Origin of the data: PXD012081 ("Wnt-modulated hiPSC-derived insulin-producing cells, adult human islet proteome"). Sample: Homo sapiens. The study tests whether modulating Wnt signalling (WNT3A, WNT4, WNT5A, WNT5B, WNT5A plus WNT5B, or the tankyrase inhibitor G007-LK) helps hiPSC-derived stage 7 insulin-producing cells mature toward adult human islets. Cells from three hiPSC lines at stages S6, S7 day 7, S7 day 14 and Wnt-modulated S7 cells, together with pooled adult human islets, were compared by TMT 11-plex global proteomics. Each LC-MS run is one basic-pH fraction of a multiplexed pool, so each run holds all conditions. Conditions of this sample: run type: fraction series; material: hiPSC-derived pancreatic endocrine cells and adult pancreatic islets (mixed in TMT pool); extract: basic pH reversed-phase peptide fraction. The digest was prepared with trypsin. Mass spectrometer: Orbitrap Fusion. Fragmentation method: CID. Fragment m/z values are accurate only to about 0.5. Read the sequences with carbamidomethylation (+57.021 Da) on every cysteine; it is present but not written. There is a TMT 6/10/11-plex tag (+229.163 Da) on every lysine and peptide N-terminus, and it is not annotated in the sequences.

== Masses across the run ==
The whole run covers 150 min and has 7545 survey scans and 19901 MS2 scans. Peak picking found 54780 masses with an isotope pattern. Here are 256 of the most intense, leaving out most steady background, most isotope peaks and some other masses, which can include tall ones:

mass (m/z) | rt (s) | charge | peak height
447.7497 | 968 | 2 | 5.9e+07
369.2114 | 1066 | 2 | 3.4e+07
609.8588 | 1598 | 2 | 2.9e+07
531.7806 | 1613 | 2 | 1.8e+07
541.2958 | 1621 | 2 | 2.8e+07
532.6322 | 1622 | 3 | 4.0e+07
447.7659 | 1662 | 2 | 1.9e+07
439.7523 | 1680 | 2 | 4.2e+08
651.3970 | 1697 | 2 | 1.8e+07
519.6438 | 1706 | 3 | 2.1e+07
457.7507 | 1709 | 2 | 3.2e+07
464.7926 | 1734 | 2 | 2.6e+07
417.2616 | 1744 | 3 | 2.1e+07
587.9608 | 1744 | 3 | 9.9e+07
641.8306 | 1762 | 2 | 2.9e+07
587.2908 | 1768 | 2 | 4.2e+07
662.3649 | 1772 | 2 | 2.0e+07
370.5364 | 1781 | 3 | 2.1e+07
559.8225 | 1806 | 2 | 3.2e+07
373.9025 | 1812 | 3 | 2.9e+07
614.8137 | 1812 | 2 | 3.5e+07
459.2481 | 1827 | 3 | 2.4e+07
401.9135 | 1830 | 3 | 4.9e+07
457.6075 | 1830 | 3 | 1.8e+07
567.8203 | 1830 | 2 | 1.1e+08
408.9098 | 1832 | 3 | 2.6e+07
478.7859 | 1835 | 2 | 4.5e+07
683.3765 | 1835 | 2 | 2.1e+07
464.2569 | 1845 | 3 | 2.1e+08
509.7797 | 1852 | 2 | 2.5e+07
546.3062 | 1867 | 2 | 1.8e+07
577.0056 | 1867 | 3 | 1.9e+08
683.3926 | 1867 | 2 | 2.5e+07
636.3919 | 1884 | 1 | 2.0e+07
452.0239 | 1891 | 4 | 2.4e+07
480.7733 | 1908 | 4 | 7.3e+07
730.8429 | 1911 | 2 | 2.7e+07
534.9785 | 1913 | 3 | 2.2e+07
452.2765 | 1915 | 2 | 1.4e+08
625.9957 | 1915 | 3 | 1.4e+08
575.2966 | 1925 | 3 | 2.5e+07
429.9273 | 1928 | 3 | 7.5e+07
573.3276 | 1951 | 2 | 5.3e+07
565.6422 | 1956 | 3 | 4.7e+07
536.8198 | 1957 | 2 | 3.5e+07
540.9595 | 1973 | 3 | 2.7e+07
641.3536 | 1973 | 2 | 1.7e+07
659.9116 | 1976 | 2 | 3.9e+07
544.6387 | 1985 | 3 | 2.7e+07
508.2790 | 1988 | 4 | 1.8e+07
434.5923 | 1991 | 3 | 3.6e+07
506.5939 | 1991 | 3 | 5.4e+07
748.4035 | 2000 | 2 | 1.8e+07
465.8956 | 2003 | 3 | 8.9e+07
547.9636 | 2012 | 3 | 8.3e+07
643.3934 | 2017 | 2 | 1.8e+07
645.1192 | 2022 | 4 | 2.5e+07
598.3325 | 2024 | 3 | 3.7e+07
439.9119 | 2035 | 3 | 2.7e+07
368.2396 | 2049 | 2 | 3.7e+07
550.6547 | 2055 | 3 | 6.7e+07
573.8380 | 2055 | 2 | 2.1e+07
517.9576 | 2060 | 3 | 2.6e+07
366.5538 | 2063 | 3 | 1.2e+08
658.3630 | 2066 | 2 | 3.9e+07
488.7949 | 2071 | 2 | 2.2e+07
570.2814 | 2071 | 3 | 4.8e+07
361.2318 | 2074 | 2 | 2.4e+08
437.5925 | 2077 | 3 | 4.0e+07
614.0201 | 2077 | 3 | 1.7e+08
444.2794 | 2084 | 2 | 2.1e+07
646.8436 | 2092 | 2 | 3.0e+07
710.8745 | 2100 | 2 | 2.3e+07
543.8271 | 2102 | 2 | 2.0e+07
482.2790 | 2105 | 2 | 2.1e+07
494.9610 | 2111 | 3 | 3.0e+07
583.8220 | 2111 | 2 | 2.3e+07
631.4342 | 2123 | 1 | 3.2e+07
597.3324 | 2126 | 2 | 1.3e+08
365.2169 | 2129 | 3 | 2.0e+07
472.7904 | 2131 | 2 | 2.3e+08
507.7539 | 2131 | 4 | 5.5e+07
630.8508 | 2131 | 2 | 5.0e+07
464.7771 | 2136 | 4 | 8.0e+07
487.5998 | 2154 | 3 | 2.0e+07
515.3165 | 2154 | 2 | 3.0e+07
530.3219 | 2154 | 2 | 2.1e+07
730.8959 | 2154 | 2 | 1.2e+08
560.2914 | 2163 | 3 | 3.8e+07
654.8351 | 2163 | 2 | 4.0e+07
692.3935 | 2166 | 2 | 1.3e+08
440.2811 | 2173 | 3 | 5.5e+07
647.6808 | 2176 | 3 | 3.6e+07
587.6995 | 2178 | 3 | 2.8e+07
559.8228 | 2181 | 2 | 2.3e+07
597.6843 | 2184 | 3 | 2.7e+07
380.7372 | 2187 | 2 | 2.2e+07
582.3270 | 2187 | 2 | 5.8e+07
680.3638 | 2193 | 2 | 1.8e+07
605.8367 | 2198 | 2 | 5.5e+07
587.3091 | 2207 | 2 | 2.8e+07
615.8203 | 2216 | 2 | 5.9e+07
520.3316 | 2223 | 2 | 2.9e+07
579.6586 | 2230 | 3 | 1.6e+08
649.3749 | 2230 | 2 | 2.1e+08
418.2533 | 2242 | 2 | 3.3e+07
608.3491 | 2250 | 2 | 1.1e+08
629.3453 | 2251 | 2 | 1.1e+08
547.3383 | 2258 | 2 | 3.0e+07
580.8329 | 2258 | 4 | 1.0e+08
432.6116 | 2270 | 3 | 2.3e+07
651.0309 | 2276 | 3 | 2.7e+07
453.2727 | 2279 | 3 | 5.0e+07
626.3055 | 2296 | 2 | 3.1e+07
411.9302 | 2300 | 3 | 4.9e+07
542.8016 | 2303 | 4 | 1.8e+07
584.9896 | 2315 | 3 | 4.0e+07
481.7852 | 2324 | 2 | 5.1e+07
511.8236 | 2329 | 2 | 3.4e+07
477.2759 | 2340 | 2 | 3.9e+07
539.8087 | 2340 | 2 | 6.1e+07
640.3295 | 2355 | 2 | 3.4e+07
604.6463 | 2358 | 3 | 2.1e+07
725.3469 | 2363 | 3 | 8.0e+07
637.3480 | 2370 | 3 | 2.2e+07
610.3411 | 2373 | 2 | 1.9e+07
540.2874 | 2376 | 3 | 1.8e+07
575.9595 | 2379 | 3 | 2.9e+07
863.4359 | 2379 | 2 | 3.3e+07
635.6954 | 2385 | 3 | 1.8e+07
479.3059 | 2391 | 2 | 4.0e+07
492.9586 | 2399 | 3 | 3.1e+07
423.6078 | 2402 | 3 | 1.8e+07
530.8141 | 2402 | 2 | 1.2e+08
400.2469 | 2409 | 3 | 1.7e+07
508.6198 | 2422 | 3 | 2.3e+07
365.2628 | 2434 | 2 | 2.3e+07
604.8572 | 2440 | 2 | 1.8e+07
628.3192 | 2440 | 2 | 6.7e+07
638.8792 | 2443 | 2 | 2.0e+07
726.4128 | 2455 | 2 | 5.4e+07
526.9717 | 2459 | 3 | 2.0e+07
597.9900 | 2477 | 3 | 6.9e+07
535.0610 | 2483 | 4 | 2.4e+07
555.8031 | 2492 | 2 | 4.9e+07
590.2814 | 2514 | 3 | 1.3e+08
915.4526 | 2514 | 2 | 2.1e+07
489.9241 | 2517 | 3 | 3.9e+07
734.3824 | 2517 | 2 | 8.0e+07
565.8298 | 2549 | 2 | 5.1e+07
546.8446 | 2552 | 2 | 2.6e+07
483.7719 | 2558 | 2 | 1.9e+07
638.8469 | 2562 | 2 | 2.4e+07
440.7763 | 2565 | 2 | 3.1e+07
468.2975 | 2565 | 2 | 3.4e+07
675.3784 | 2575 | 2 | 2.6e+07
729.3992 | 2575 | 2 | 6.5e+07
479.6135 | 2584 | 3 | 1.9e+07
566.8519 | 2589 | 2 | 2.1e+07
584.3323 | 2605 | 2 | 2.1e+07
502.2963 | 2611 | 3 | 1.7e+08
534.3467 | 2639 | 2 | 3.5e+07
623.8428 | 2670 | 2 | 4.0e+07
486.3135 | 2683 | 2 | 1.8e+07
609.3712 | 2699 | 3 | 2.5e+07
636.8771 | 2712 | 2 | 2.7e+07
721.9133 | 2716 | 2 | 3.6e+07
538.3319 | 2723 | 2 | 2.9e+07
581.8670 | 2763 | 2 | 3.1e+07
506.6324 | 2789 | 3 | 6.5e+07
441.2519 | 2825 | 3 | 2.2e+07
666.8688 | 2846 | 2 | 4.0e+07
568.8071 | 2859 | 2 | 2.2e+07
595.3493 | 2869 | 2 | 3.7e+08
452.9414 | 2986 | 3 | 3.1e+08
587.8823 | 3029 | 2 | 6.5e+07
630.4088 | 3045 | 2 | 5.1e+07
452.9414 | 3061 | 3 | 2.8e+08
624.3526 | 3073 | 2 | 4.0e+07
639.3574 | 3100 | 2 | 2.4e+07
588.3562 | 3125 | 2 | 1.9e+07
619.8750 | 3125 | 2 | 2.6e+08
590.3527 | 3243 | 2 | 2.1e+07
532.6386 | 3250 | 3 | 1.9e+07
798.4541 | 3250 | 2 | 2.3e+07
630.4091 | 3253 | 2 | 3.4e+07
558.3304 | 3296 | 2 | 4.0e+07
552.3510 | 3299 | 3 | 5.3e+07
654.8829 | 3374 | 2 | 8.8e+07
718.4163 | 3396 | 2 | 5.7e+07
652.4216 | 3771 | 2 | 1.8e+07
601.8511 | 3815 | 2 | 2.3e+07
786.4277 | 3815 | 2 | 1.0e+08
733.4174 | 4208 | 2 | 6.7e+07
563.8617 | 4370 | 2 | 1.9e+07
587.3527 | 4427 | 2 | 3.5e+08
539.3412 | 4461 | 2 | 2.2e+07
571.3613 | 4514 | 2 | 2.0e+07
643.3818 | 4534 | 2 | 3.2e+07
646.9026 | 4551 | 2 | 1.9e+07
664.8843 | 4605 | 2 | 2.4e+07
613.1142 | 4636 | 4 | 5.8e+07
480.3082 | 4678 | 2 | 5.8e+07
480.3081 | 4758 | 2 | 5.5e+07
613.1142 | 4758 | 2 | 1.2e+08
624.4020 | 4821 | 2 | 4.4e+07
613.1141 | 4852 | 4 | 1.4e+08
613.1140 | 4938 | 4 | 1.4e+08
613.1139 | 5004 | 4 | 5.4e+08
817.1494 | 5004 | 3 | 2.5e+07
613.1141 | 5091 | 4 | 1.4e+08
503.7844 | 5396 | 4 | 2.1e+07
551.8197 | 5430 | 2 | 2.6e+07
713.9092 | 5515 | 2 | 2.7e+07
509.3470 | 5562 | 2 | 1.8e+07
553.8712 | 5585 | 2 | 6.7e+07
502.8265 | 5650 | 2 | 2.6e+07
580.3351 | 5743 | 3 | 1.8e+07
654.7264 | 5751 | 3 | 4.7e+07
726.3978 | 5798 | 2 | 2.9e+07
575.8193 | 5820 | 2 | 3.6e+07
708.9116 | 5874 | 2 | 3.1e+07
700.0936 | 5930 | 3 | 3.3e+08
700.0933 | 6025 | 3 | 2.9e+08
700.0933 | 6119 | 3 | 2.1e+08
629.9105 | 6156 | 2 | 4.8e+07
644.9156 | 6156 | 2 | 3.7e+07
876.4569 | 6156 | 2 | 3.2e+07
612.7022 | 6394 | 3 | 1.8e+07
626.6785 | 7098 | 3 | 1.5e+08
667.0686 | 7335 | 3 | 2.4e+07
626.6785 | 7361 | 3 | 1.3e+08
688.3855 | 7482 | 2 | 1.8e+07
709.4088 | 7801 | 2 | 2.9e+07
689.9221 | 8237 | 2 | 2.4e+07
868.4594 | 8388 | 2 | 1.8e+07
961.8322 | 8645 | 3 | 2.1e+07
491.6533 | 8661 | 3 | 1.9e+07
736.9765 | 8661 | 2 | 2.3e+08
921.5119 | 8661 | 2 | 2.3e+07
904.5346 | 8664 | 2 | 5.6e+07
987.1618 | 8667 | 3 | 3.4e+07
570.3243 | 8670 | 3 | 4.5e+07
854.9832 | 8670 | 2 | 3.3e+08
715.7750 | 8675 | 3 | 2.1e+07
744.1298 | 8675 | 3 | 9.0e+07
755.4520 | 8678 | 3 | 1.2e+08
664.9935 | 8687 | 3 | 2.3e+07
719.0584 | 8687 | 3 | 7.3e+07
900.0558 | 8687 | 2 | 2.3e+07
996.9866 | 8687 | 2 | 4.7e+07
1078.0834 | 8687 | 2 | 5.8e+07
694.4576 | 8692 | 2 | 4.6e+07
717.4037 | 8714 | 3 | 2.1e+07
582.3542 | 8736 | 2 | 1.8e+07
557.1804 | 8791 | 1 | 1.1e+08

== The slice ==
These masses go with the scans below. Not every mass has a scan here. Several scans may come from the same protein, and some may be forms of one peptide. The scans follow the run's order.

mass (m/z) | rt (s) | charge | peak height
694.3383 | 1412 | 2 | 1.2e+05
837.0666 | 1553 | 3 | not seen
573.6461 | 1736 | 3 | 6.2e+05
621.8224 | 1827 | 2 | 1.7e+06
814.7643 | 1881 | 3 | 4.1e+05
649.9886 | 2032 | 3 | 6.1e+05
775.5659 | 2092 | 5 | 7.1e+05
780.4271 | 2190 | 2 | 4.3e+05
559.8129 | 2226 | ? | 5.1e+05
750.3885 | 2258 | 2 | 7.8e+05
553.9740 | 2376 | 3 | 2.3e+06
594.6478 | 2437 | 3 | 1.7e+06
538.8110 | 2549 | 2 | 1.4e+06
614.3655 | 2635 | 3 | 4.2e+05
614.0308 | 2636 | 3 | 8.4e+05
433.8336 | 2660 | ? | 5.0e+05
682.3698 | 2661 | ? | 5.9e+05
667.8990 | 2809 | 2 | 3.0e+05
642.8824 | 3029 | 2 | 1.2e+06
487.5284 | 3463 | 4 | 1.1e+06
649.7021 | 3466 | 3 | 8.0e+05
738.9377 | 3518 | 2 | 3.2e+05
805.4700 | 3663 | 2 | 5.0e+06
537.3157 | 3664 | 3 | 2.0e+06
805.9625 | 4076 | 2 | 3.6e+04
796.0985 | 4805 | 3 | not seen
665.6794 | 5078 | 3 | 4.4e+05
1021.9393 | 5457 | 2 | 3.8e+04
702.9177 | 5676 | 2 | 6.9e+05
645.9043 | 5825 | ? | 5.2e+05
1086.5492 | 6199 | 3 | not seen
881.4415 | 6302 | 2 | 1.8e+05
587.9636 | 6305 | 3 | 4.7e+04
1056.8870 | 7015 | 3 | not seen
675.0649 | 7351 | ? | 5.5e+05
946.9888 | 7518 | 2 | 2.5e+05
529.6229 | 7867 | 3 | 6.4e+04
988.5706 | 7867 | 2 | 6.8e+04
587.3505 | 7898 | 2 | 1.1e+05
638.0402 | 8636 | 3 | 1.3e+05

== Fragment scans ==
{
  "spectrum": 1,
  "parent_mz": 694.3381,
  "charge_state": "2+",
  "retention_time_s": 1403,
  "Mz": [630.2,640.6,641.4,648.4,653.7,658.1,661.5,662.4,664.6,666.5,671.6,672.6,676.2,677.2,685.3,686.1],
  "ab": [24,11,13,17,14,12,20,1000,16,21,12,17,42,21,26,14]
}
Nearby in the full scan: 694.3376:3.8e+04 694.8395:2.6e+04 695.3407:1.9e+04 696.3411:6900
Proposed peptide: CGASYAQVM(ox)R - about even
Identified fragments: 685.3 p-H2O++

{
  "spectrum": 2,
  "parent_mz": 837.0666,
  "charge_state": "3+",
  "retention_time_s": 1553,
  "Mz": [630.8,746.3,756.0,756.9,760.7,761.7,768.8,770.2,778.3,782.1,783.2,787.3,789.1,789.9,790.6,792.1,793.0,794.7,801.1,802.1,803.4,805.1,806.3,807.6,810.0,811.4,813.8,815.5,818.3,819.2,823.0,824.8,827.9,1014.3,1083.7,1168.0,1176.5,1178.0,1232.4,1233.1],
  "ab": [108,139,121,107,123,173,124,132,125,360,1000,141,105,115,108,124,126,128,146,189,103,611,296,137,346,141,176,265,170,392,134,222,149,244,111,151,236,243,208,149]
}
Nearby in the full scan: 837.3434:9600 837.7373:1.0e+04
Proposed peptide: not identified

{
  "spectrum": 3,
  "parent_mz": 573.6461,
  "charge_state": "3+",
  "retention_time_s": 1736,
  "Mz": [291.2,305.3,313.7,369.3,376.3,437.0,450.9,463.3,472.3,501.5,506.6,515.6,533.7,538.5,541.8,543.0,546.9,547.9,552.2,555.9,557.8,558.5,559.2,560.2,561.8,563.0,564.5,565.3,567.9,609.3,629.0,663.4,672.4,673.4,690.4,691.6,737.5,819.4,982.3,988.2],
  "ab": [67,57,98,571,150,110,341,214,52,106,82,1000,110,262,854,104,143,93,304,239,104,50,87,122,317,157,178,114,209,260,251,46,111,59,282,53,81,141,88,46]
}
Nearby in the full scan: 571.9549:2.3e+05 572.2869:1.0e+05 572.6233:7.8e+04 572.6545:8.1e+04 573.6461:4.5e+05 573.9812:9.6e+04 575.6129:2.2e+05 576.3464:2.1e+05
Proposed peptide: GQGHQYELNSK - almost certain
Identified fragments: 376.3 y1, 463.3 y2, 690.4 y4, 819.4 y5, 555.9 y7++, 472.3 b3, 609.3 b4, 305.3 b4++, 737.5 b5, 369.3 b5++, 450.9 b6++, 515.6 b7++, 629.0 b9++, 546.9 y7-H2O++, 663.4 b10-H2O++, 672.4 b10++ or y4-H2O, 567.9 p-H2O+++, 691.6 y4 M+1

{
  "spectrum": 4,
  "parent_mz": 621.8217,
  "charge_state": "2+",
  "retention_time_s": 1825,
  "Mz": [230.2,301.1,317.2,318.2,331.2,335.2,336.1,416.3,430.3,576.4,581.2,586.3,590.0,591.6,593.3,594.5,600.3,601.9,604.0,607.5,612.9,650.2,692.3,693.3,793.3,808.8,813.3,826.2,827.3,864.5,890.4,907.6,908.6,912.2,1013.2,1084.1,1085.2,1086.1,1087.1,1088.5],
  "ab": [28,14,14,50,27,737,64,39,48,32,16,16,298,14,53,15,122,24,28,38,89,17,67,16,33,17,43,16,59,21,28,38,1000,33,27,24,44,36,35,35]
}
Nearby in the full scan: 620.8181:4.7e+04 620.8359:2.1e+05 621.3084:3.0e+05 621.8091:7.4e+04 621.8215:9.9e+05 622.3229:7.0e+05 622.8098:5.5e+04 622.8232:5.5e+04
Proposed peptide: TVYVTDCR - almost certain
Identified fragments: 335.2 y2, 813.3 y6, 331.2 b1, 430.3 b2, 593.3 b3, 692.3 b4, 793.3 b5, 908.6 b6, 318.2 y2-NH3, 890.4 b6-H2O, 612.9 p-H2O++, 594.5 b3 M+1, 693.3 b4 M+1

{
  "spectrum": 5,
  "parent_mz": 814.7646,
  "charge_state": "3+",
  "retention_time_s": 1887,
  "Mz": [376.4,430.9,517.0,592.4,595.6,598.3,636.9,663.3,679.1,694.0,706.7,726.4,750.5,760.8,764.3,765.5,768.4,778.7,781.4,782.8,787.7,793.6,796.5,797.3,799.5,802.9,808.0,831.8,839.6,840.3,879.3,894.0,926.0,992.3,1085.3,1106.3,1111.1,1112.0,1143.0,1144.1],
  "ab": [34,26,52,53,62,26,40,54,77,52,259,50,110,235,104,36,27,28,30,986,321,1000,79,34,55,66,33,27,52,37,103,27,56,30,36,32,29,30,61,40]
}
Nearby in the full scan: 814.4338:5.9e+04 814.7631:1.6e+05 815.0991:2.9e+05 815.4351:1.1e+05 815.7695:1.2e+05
Proposed peptide: SKGESNQM(ox)NLDTASEK - almost certain
Identified fragments: 376.4 y1, 592.4 y3, 663.3 y4, 764.3 y5, 879.3 y6, 782.8 b10++, 926.0 b13++, 765.5 y5 M+1

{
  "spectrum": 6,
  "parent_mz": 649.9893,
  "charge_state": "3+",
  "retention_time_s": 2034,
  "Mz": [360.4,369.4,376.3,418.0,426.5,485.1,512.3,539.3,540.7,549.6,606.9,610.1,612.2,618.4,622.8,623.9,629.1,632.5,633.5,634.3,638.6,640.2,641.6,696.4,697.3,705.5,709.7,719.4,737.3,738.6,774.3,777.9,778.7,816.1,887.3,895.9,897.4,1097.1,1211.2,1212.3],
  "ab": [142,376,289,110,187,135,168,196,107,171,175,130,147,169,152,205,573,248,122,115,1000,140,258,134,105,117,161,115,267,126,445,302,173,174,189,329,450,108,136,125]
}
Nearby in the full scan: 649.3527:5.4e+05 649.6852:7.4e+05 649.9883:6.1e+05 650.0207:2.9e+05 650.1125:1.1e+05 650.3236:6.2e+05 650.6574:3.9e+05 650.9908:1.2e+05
Proposed peptide: M(ox)QQN(deam)GYENPTYK - more likely than not; else M(ox)QQ(deam)NGYENPTYK - less likely; else M(ox)Q(deam)QNGYENPTYK - less likely
Too few site-determining ions to place the modification firmly.
Identified fragments, taking the likeliest candidate: 376.3 y1, 539.3 y2, 640.2 y3, 737.3 y4, 369.4 y4++, 426.5 y5++, 485.1 b6++, 549.6 b7++, 705.5 b10++, 719.4 y4-H2O, 696.4 b10-H2O++

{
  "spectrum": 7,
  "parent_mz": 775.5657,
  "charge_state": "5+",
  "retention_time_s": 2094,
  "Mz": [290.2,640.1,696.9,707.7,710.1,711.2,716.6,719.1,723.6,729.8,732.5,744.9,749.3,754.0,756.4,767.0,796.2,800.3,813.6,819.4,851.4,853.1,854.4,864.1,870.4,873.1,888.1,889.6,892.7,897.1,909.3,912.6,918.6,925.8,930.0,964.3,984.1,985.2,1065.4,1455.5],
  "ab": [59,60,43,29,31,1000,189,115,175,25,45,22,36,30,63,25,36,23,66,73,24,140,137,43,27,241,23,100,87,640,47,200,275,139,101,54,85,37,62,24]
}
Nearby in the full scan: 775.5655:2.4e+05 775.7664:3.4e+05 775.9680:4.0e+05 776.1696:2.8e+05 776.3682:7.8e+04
Proposed peptide: NECNQCKAPKPDGPGGGPGGSHMGGNYGDDR - almost certain
Identified fragments: 796.2 y7, 853.1 y8, 984.1 y9, 710.1 y14++, 873.1 y19++, 930.0 y20++, 696.9 b7++, 1065.4 b12++, 851.4 b18+++, 870.4 b19+++, 889.6 b20+++, 918.6 b21+++, 729.8 y15-H2O++, 912.6 b21-H2O+++, 719.1 a4, 985.2 y9 M+1

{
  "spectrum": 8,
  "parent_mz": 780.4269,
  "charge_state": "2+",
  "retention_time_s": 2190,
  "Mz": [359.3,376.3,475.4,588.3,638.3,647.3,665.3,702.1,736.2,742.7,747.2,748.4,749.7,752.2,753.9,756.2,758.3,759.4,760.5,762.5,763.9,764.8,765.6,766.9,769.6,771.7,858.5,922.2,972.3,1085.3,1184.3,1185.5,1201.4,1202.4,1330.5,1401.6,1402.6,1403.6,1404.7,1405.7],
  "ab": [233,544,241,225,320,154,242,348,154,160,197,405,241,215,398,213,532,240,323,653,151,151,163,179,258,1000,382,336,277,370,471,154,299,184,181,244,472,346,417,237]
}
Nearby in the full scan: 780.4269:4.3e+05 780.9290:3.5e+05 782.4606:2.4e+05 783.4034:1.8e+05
Proposed peptide: ETQNGYYVK - almost certain
Identified fragments: 376.3 y1, 475.4 y2, 638.3 y3, 858.5 y5, 972.3 y6, 1201.4 y8, 588.3 b3, 702.1 b4, 922.2 b6, 1085.3 b7, 1184.3 b8, 771.7 p-H2O++, 1202.4 y8 M+1

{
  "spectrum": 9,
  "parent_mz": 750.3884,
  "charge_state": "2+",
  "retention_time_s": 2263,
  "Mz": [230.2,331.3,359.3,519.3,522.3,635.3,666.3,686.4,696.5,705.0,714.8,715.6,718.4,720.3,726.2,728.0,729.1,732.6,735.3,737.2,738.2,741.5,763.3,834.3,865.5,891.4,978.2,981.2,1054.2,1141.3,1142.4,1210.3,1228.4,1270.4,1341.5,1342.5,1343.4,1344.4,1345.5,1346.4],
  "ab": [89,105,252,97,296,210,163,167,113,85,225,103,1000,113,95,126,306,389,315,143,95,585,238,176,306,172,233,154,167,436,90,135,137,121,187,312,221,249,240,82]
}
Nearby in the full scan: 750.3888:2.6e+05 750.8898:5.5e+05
Proposed peptide: EYIQAGYSSPR - almost certain
Identified fragments: 666.3 y6, 737.2 y7, 865.5 y8, 978.2 y9, 1141.3 y10, 522.3 b2, 635.3 b3, 763.3 b4, 834.3 b5, 891.4 b6, 1054.2 b7, 1228.4 b9, 720.3 y7-NH3, 331.3 a1, 735.3 a4, 359.3 b1 or y3, 741.5 p-H2O++, 1142.4 y10 M+1

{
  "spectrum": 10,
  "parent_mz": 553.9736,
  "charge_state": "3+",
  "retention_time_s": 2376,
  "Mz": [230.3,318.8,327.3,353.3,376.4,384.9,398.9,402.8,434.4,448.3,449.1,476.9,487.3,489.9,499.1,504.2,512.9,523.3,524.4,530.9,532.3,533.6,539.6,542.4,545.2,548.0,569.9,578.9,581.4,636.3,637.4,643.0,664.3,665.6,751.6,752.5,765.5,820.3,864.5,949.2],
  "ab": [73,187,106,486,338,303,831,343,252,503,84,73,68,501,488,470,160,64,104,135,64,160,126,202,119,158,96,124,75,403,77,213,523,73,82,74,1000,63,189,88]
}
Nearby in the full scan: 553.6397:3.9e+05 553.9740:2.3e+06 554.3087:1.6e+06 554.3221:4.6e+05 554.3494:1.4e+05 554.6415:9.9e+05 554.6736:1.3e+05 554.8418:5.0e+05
Proposed peptide: LGVHCVTCQK - almost certain
Identified fragments: 376.4 y1, 504.2 y2, 664.3 y3, 765.5 y4, 864.5 y5, 512.9 y6++, 581.4 y7++, 636.3 b4, 318.8 b4++, 398.9 b5++, 448.3 b6++, 499.1 b7++, 578.9 b8++, 643.0 b9++, 487.3 y2-NH3, 489.9 b7-H2O++, 569.9 b8-H2O++, 548.0 p-H2O+++, 637.4 b4 M+1

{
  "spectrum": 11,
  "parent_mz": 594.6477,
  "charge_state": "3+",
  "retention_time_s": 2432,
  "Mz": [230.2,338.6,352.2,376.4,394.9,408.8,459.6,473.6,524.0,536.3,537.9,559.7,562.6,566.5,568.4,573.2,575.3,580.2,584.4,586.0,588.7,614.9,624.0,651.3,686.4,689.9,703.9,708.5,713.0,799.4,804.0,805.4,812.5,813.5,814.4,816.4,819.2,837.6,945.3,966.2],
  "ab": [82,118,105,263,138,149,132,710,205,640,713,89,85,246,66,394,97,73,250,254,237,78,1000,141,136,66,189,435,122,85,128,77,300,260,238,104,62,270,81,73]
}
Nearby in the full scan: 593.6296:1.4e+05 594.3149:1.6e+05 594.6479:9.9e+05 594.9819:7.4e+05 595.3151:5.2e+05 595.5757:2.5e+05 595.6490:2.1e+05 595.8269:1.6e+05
Proposed peptide: RMSVIEEGDCK - almost certain
Identified fragments: 376.4 y1, 536.3 y2, 651.3 y3, 708.5 y4, 837.6 y5, 352.2 b4++, 408.8 b5++, 473.6 b6++, 537.9 b7++, 566.5 b8++, 624.0 b9++, 703.9 b10++, 689.9 y10-H2O++, 614.9 b9-H2O++

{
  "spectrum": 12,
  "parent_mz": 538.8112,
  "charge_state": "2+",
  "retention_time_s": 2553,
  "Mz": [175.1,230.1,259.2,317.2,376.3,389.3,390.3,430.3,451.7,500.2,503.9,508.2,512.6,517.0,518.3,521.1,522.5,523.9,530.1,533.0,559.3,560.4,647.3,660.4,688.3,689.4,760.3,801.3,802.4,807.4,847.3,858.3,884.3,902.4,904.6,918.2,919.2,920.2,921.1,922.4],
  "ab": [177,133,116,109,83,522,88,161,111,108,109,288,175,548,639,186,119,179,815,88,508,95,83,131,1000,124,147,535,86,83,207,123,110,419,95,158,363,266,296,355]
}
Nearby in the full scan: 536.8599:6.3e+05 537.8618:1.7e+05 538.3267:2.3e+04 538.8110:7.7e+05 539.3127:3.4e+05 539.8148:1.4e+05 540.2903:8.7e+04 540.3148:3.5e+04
Proposed peptide: SLEELTR - almost certain
Identified fragments: 175.1 y1, 389.3 y3, 518.3 y4, 647.3 y5, 760.3 y6, 317.2 b1, 430.3 b2, 559.3 b3, 688.3 b4, 801.3 b5, 902.4 b6, 660.4 a4, 530.1 p-H2O++, 390.3 y3 M+1, 560.4 b3 M+1, 689.4 b4 M+1, 802.4 b5 M+1

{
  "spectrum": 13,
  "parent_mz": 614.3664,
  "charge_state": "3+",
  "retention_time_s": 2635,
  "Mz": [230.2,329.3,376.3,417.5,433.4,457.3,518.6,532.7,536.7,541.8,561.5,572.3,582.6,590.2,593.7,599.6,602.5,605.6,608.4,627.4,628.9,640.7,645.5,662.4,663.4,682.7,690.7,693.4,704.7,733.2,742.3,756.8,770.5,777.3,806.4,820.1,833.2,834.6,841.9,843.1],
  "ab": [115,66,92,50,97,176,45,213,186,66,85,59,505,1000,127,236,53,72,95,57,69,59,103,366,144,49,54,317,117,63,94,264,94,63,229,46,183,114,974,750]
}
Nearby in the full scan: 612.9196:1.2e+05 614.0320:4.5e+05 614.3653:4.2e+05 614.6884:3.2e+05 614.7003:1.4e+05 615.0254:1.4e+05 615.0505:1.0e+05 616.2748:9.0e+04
Proposed peptide: VFKTEDTQGK isolated at M+1 - almost certain
Identified fragments: 376.3 y1, 433.4 y2, 561.5 y3, 662.4 y4, 777.3 y5, 756.8 y9++, 329.3 b1, 417.5 b3++, 532.7 b5++, 590.2 b6++, 640.7 b7++, 704.7 b8++, 733.2 b9++, 608.4 p-H2O+++, 663.4 y4 M+1

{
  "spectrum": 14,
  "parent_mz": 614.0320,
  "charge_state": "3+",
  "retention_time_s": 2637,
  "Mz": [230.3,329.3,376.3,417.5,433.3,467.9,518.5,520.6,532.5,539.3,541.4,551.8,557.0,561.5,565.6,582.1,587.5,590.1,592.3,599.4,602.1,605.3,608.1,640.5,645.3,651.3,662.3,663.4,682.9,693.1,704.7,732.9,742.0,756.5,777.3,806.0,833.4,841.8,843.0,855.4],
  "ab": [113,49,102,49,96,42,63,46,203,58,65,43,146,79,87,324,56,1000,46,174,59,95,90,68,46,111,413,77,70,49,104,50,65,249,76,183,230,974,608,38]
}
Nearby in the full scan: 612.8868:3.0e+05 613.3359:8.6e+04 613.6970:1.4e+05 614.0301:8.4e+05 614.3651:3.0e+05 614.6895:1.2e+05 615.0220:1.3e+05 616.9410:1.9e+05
Proposed peptide: VFKTEDTQGK - almost certain
Identified fragments: 376.3 y1, 433.3 y2, 561.5 y3, 662.3 y4, 777.3 y5, 682.9 y8++, 756.5 y9++, 329.3 b1, 833.4 b3, 417.5 b3++, 467.9 b4++, 532.5 b5++, 590.1 b6++, 640.5 b7++, 704.7 b8++, 732.9 b9++, 645.3 y4-NH3, 608.1 p-H2O+++, 663.4 y4 M+1

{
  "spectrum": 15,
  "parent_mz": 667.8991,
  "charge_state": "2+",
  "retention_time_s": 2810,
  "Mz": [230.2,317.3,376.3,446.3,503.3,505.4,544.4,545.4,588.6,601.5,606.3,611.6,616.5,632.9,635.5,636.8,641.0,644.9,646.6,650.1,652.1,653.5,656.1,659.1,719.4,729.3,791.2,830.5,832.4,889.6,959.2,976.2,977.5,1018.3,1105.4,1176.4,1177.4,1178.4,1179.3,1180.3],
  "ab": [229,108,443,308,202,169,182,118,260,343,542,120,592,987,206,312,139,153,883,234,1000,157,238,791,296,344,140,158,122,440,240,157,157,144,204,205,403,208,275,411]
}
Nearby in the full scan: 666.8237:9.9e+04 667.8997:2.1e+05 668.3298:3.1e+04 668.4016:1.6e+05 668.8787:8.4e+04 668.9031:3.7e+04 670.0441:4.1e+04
Proposed peptide: SEGLITEK - almost certain
Identified fragments: 376.3 y1, 505.4 y2, 606.3 y3, 719.4 y4, 832.4 y5, 889.6 y6, 317.3 b1, 446.3 b2, 503.3 b3, 616.5 b4, 729.3 b5, 830.5 b6, 659.1 p-H2O++

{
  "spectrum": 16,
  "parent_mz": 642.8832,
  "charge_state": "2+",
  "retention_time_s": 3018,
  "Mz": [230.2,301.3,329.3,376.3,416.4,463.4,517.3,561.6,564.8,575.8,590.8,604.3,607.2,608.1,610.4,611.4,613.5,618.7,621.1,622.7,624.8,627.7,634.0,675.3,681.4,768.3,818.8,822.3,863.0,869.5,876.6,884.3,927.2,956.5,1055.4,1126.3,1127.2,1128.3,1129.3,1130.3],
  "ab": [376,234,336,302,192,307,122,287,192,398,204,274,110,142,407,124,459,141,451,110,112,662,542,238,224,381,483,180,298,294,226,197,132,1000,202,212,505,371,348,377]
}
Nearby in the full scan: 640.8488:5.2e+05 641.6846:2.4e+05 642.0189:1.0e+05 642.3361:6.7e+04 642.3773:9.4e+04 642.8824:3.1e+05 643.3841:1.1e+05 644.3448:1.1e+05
Proposed peptide: VSTSAFSK - almost certain
Identified fragments: 376.3 y1, 463.4 y2, 610.4 y3, 681.4 y4, 768.3 y5, 869.5 y6, 956.5 y7, 329.3 b1, 416.4 b2, 517.3 b3, 604.3 b4, 675.3 b5, 822.3 b6, 301.3 a1, 634.0 p-H2O++, 611.4 y3 M+1

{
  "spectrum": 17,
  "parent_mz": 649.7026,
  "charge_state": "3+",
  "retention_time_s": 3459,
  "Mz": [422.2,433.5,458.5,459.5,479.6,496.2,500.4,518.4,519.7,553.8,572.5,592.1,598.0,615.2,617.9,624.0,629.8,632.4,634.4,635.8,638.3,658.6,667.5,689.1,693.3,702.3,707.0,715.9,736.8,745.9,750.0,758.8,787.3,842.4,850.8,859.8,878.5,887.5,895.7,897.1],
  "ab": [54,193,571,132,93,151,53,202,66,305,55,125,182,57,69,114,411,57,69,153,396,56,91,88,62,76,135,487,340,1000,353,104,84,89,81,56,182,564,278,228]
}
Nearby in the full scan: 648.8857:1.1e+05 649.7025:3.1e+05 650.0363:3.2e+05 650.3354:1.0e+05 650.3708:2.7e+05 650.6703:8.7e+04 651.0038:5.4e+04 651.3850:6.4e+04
Proposed peptide: LDLRDDKDTIER - highly likely
Identified fragments: 518.4 y4, 496.2 y6++, 553.8 y7++, 689.1 y9++, 745.9 y10++, 458.5 b2, 842.4 b5, 479.6 b6++, 715.9 b8++, 500.4 y4-H2O, 459.5 b2 M+1

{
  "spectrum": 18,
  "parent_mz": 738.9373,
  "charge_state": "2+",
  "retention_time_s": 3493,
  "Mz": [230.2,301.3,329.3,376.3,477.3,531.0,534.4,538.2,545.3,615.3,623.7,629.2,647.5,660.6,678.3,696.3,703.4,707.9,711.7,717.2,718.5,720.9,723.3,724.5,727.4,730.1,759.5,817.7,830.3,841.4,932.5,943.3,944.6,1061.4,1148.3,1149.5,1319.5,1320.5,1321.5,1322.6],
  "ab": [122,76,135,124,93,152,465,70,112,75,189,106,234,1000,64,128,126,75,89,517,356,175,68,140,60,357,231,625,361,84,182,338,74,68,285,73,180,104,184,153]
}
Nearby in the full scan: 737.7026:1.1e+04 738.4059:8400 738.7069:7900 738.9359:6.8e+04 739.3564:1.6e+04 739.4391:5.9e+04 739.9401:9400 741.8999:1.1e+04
Proposed peptide: VSEDVAIGTK - almost certain
Identified fragments: 376.3 y1, 477.3 y2, 534.4 y3, 647.5 y4, 718.5 y5, 817.7 y6, 932.5 y7, 329.3 b1, 545.3 b3, 759.5 b5, 830.3 b6, 301.3 a1, 730.1 p-H2O++

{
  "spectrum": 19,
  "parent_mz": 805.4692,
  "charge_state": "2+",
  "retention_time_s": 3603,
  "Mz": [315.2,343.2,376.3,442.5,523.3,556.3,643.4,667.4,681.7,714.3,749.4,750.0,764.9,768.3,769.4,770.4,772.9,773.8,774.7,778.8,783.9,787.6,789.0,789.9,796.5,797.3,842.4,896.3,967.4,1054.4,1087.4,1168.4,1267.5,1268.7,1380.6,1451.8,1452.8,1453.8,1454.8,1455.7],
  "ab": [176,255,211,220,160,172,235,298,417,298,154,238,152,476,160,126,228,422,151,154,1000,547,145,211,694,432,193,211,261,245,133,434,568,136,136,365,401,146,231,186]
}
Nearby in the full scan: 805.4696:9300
Proposed peptide: IVNSAQTGSFK - almost certain
Identified fragments: 376.3 y1, 523.3 y2, 667.4 y4, 768.3 y5, 896.3 y6, 967.4 y7, 1054.4 y8, 1168.4 y9, 1267.5 y10, 343.2 b1, 442.5 b2, 556.3 b3, 643.4 b4, 714.3 b5, 842.4 b6, 1087.4 b9, 315.2 a1, 796.5 p-H2O++, 769.4 y5 M+1

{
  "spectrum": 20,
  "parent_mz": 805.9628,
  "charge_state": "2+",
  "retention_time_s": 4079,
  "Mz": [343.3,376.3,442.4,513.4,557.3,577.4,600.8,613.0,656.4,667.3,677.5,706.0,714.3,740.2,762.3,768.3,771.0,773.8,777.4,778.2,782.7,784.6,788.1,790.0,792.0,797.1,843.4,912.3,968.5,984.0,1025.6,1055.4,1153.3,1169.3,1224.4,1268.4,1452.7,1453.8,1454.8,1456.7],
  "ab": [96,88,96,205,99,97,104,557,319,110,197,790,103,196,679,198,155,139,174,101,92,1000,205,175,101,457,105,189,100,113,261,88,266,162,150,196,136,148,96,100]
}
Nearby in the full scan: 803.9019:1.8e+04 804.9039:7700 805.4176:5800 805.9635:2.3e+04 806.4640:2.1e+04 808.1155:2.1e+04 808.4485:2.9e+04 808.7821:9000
Against scan 19, this peptide measures about 0.99 Da heavier. Recurring here: scan 19's b1, b5, y4 and y5.
Proposed peptide: IVNSAQ(deam)TGSFK - highly likely
Identified fragments: 667.3 y4, 768.3 y5, 968.5 y7, 1055.4 y8, 1169.3 y9, 1268.4 y10, 343.3 b1, 714.3 b5, 843.4 b6, 797.1 p-H2O++

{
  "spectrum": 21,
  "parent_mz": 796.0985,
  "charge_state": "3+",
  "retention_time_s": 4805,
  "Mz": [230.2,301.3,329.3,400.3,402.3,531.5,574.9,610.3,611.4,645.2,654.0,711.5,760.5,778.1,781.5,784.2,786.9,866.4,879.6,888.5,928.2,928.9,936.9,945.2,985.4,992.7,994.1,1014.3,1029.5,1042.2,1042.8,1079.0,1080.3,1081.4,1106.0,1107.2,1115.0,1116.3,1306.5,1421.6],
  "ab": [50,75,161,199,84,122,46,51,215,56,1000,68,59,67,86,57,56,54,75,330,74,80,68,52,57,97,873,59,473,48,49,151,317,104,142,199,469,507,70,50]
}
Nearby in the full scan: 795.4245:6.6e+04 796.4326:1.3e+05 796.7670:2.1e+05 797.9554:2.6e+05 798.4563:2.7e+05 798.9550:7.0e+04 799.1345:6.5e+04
Proposed peptide: VAPNPTGVDSAMKEEVQR - almost certain
Identified fragments: 402.3 y3, 531.5 y4, 574.9 y7++, 610.3 y8++, 654.0 y9++, 1421.6 y10, 711.5 y10++, 888.5 y14++, 994.1 y16++, 1029.5 y17++, 329.3 b1, 400.3 b2, 611.4 b4, 866.4 b7, 1080.3 b9, 928.9 b14++, 992.7 b15++, 1042.8 b16++, 879.6 y14-H2O++, 301.3 a1, 781.5 a6, 1081.4 b9 M+1

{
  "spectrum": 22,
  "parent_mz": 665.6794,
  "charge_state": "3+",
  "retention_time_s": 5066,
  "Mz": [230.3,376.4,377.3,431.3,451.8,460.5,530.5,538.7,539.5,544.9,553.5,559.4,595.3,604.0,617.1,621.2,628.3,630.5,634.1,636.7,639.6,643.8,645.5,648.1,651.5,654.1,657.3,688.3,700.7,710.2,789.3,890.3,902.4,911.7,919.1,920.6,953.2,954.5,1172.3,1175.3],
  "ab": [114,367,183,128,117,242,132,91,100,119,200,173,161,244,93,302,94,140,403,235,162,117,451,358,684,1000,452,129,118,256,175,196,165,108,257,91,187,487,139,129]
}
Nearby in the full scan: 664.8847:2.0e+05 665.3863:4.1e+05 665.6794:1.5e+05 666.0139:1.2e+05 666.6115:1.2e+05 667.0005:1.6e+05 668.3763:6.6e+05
Proposed peptide: none found

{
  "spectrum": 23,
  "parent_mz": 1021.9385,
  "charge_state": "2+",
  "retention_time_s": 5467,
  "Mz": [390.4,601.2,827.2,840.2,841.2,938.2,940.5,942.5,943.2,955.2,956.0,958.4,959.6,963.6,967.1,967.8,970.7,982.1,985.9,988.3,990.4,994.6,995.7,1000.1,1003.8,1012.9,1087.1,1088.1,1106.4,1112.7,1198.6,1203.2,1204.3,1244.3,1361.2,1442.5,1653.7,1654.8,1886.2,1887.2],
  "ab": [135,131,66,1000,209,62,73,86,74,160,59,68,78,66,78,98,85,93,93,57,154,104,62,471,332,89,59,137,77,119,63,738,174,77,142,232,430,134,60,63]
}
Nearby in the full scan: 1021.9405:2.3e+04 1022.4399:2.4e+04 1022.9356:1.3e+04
Proposed peptide: CPNPTCEN(deam)MNFSWR - more likely than not
Identified fragments: 840.2 y6, 955.2 y7, 1244.3 y9, 1442.5 y11, 1653.7 y13, 827.2 y13++, 390.4 b1, 601.2 b3, 959.6 b6, 1203.2 b8, 938.2 y7-NH3, 942.5 b6-NH3, 1012.9 p-H2O++, 841.2 y6 M+1, 956.0 y7 M+1, 1204.3 b8 M+1, 1654.8 y13 M+1

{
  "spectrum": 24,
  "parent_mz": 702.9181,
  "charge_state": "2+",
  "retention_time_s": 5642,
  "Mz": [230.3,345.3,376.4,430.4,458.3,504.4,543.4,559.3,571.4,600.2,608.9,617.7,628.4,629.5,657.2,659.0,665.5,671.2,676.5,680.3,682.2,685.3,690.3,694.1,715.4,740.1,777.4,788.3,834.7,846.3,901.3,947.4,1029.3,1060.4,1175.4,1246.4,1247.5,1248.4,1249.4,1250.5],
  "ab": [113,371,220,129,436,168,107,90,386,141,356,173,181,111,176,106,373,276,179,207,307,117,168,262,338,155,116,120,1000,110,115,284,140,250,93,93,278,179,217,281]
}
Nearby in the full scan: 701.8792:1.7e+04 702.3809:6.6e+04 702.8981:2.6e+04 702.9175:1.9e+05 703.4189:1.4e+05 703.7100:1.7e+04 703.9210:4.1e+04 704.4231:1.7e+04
Proposed peptide: DLIGCLQK - almost certain
Identified fragments: 376.4 y1, 504.4 y2, 777.4 y4, 834.7 y5, 345.3 b1, 458.3 b2, 571.4 b3, 628.4 b4, 430.4 a2, 543.4 a3, 694.1 p-H2O++

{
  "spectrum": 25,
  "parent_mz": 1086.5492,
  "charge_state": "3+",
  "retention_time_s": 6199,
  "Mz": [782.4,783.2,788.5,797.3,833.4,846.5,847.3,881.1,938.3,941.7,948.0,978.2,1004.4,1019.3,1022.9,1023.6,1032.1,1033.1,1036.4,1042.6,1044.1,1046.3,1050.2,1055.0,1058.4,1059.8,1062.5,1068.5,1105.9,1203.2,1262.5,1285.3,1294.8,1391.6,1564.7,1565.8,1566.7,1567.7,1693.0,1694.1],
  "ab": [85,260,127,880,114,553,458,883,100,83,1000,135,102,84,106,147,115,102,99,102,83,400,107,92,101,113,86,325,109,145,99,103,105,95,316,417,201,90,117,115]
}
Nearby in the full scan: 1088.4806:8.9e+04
Proposed peptide: KFLVTSATNGDVPCSDTTGIQEDADR isolated at M+2 - about even; else KFLVTSATN(deam)GDVPCSDTTGIQEDADR isolated at M+1 - less likely
The 1 Da shift has two readings: isotope or deamidation.
Identified fragments, taking the likeliest candidate: 846.5 y7, 1004.4 y9, 1564.7 y14, 783.2 y14++, 797.3 b11++, 1262.5 b20++, 881.1 y16-H2O++

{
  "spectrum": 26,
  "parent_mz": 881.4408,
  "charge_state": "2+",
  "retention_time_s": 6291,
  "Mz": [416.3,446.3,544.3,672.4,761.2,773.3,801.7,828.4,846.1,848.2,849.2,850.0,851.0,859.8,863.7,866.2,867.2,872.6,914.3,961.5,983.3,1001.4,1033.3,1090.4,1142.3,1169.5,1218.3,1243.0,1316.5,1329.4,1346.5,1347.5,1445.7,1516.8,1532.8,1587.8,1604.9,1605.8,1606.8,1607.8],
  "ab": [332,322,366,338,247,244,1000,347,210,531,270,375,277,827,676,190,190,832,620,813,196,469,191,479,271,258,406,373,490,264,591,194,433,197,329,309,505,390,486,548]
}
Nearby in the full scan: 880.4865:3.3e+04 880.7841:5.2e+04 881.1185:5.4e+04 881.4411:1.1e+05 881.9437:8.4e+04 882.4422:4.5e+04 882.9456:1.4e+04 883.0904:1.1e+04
Proposed peptide: WQQELSWEEAAR - almost certain
Identified fragments: 446.3 y4, 761.2 y6, 848.2 y7, 961.5 y8, 1090.4 y9, 1218.3 y10, 1346.5 y11, 416.3 b1, 544.3 b2, 672.4 b3, 914.3 b5, 1001.4 b6, 1316.5 b8, 1445.7 b9, 1516.8 b10, 1587.8 b11, 1329.4 y11-NH3, 1169.5 b7-H2O, 773.3 a4, 872.6 p-H2O++, 849.2 y7 M+1, 1347.5 y11 M+1

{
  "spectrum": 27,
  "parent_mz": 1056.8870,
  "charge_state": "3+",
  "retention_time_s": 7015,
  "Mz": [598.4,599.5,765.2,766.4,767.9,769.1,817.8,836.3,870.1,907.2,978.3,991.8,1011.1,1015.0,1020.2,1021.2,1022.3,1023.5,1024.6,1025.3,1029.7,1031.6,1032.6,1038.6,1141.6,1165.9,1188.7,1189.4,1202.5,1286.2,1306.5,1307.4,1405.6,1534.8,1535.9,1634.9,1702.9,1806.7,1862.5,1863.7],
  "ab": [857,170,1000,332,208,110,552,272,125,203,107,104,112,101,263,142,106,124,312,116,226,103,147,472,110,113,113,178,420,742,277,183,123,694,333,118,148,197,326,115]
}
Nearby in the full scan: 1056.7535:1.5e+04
Proposed peptide: ASPLPPPPPPPGAEPACPGSSAAAPEYK - highly likely
Identified fragments: 765.2 y4, 836.3 y5, 907.2 y6, 978.3 y7, 1306.5 y11, 1634.9 y14, 817.8 y14++, 1189.4 y22++, 1286.2 y24++, 598.4 b4, 1405.6 b13, 1534.8 b14, 767.9 b14++, 1702.9 b16, 1202.5 b24++, 599.5 b4 M+1, 1307.4 y11 M+1, 1535.9 b14 M+1

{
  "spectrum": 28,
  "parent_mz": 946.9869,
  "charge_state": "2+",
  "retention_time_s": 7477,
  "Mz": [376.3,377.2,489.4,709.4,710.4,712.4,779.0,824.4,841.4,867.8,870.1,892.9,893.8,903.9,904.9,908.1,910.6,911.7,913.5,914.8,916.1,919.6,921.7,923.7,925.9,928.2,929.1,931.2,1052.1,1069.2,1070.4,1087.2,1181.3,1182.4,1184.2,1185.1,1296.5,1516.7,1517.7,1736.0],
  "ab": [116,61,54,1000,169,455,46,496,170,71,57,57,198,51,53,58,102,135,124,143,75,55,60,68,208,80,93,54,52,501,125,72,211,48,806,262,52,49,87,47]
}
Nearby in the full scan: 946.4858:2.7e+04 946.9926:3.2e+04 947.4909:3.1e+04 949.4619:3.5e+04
Proposed peptide: FGYDEIDN(deam)GYLK - almost certain
Identified fragments: 376.3 y1, 489.4 y2, 709.4 y4, 824.4 y5, 1296.5 y9, 1516.7 y11, 377.2 b1, 712.4 b4, 841.4 b5, 1517.7 b11, 710.4 y4 M+1

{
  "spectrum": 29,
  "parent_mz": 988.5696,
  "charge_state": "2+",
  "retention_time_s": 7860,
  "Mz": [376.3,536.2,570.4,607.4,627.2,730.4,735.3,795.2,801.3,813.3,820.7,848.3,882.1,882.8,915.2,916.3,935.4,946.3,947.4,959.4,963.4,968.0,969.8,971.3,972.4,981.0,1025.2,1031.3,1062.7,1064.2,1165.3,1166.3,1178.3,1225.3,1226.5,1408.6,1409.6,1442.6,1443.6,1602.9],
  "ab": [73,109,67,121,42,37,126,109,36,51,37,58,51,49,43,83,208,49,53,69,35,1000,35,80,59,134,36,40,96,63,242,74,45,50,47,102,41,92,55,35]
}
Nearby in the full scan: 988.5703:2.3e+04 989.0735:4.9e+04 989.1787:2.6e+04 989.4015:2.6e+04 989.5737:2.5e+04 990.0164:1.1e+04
Proposed peptide: unknown

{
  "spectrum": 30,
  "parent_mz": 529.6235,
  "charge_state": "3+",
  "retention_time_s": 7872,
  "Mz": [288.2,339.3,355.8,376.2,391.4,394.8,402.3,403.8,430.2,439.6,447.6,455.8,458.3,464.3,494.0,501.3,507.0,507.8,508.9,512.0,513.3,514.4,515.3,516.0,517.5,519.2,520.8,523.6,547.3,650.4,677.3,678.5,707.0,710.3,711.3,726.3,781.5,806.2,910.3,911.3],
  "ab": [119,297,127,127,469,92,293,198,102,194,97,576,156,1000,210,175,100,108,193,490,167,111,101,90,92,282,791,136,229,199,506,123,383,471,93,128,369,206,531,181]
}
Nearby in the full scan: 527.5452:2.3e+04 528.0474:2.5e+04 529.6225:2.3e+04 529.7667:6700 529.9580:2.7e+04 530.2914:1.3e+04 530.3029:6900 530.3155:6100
Proposed peptide: AVFYAEFQNIR - almost certain
Identified fragments: 288.2 y2, 402.3 y3, 677.3 y5, 339.3 y5++, 806.2 y6, 403.8 y6++, 439.6 y7++, 520.8 y8++, 547.3 b3, 710.3 b4, 781.5 b5, 391.4 b5++, 910.3 b6, 455.8 b6++, 650.4 b9++, 707.0 b10++, 513.3 y4-NH3, 519.2 a3, 523.6 p-H2O+++, 678.5 y5 M+1, 711.3 b4 M+1, 911.3 b6 M+1

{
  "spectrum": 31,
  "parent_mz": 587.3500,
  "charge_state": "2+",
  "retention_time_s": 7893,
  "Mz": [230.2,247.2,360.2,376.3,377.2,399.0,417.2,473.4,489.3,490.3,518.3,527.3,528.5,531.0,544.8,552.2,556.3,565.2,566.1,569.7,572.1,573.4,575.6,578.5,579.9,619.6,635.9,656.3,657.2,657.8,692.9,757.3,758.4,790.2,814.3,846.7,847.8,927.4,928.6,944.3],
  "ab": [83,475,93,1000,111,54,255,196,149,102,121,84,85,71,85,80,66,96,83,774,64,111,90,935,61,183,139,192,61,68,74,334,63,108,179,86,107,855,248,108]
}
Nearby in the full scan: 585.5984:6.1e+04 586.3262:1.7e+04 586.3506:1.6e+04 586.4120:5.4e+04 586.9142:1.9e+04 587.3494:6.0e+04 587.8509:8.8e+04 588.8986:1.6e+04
Proposed peptide: no peptide assigned

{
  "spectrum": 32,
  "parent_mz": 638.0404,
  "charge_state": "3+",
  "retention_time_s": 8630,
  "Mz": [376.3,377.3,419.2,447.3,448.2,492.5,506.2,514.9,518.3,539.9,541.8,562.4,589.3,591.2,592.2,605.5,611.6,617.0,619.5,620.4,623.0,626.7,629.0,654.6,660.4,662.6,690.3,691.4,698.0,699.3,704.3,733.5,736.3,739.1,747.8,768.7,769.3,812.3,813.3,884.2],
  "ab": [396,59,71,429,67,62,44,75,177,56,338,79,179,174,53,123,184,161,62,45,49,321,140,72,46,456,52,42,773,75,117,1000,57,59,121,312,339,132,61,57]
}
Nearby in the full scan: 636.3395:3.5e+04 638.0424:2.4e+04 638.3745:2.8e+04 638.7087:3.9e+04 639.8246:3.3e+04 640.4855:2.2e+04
Proposed peptide: WVEPQNVVAAAAAK - highly likely
Identified fragments: 376.3 y1, 447.3 y2, 518.3 y3, 589.3 y4, 660.4 y5, 699.3 y12++, 541.8 b7++, 591.2 b8++, 626.7 b9++, 662.6 b10++, 698.0 b11++, 733.5 b12++, 769.3 b13++, 377.3 y1 M+1, 448.2 y2 M+1

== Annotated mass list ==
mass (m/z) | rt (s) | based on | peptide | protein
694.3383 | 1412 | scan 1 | CGASYAQVM(ox)R (uncertain) | TXNRD2, if the peptide is right
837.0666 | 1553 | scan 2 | not assigned | -
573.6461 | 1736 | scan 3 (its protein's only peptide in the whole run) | GQGHQYELNSK | CBX4 (rests on one peptide)
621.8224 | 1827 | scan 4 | TVYVTDCR | ZNF618
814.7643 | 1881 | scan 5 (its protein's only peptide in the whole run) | SKGESNQM(ox)NLDTASEK | RNF2 (rests on one peptide)
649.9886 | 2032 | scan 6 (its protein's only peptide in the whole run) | M(ox)QQN(deam)GYENPTYK (site uncertain) | APP (rests on one peptide)
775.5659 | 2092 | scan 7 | NECNQCKAPKPDGPGGGPGGSHMGGNYGDDR | FUS
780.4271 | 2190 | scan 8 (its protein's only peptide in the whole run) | ETQNGYYVK | NRP2 (rests on one peptide)
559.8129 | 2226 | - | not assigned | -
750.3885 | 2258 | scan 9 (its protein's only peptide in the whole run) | EYIQAGYSSPR | JMJD4 (rests on one peptide)
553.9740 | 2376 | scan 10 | LGVHCVTCQK | BRSK2
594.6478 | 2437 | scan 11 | RMSVIEEGDCK | PYGB
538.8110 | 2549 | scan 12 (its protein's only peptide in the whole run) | SLEELTR | LPCAT4 (rests on one peptide)
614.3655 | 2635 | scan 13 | VFKTEDTQGK isolated at M+1 | KIDINS220
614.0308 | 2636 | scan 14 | VFKTEDTQGK | KIDINS220
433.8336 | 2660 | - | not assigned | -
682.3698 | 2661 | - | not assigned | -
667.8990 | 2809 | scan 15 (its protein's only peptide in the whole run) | SEGLITEK | CDK5RAP2 (rests on one peptide)
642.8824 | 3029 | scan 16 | VSTSAFSK | ZNF618
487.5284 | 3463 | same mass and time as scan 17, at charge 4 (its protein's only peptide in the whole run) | LDLRDDKDTIER | RAC3 (rests on one peptide)
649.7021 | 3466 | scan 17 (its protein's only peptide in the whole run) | LDLRDDKDTIER | RAC3 (rests on one peptide)
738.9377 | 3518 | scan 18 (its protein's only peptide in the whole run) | VSEDVAIGTK | CDH17 (rests on one peptide)
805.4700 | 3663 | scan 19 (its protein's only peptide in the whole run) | IVNSAQTGSFK | ATP5MG (rests on one peptide)
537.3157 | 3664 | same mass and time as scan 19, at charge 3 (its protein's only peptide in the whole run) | IVNSAQTGSFK | ATP5MG (rests on one peptide)
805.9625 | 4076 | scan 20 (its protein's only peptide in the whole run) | IVNSAQ(deam)TGSFK | ATP5MG (rests on one peptide)
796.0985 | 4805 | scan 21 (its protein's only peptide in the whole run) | VAPNPTGVDSAMKEEVQR | EGFL7 (rests on one peptide)
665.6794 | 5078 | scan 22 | not assigned | -
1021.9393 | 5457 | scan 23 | CPNPTCEN(deam)MNFSWR (uncertain) | FUS, if the peptide is right
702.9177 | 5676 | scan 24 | DLIGCLQK | NOC2L
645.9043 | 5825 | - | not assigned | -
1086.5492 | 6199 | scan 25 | KFLVTSATNGDVPCSDTTGIQEDADR isolated at M+2 (uncertain) | KIDINS220, if the peptide is right
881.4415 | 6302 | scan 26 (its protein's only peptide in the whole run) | WQQELSWEEAAR | SELENON (rests on one peptide)
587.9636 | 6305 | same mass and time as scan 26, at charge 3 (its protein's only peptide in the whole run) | WQQELSWEEAAR | SELENON (rests on one peptide)
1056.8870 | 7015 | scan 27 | ASPLPPPPPPPGAEPACPGSSAAAPEYK | RBM15B
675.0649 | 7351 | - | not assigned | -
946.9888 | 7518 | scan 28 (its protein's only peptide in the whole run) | FGYDEIDN(deam)GYLK | ACOX1 (rests on one peptide)
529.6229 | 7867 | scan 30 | AVFYAEFQNIR | TMEM87A
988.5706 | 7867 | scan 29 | not assigned | -
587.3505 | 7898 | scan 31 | not assigned | -
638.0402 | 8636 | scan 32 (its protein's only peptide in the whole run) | WVEPQNVVAAAAAK | MAGED4 (rests on one peptide)

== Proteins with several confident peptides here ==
- Scans 4 and 16: 2 peptides of Zinc finger protein 618 (ZNF618, Q5T7W0). These scans cover residues 613-628 of its 954 residues.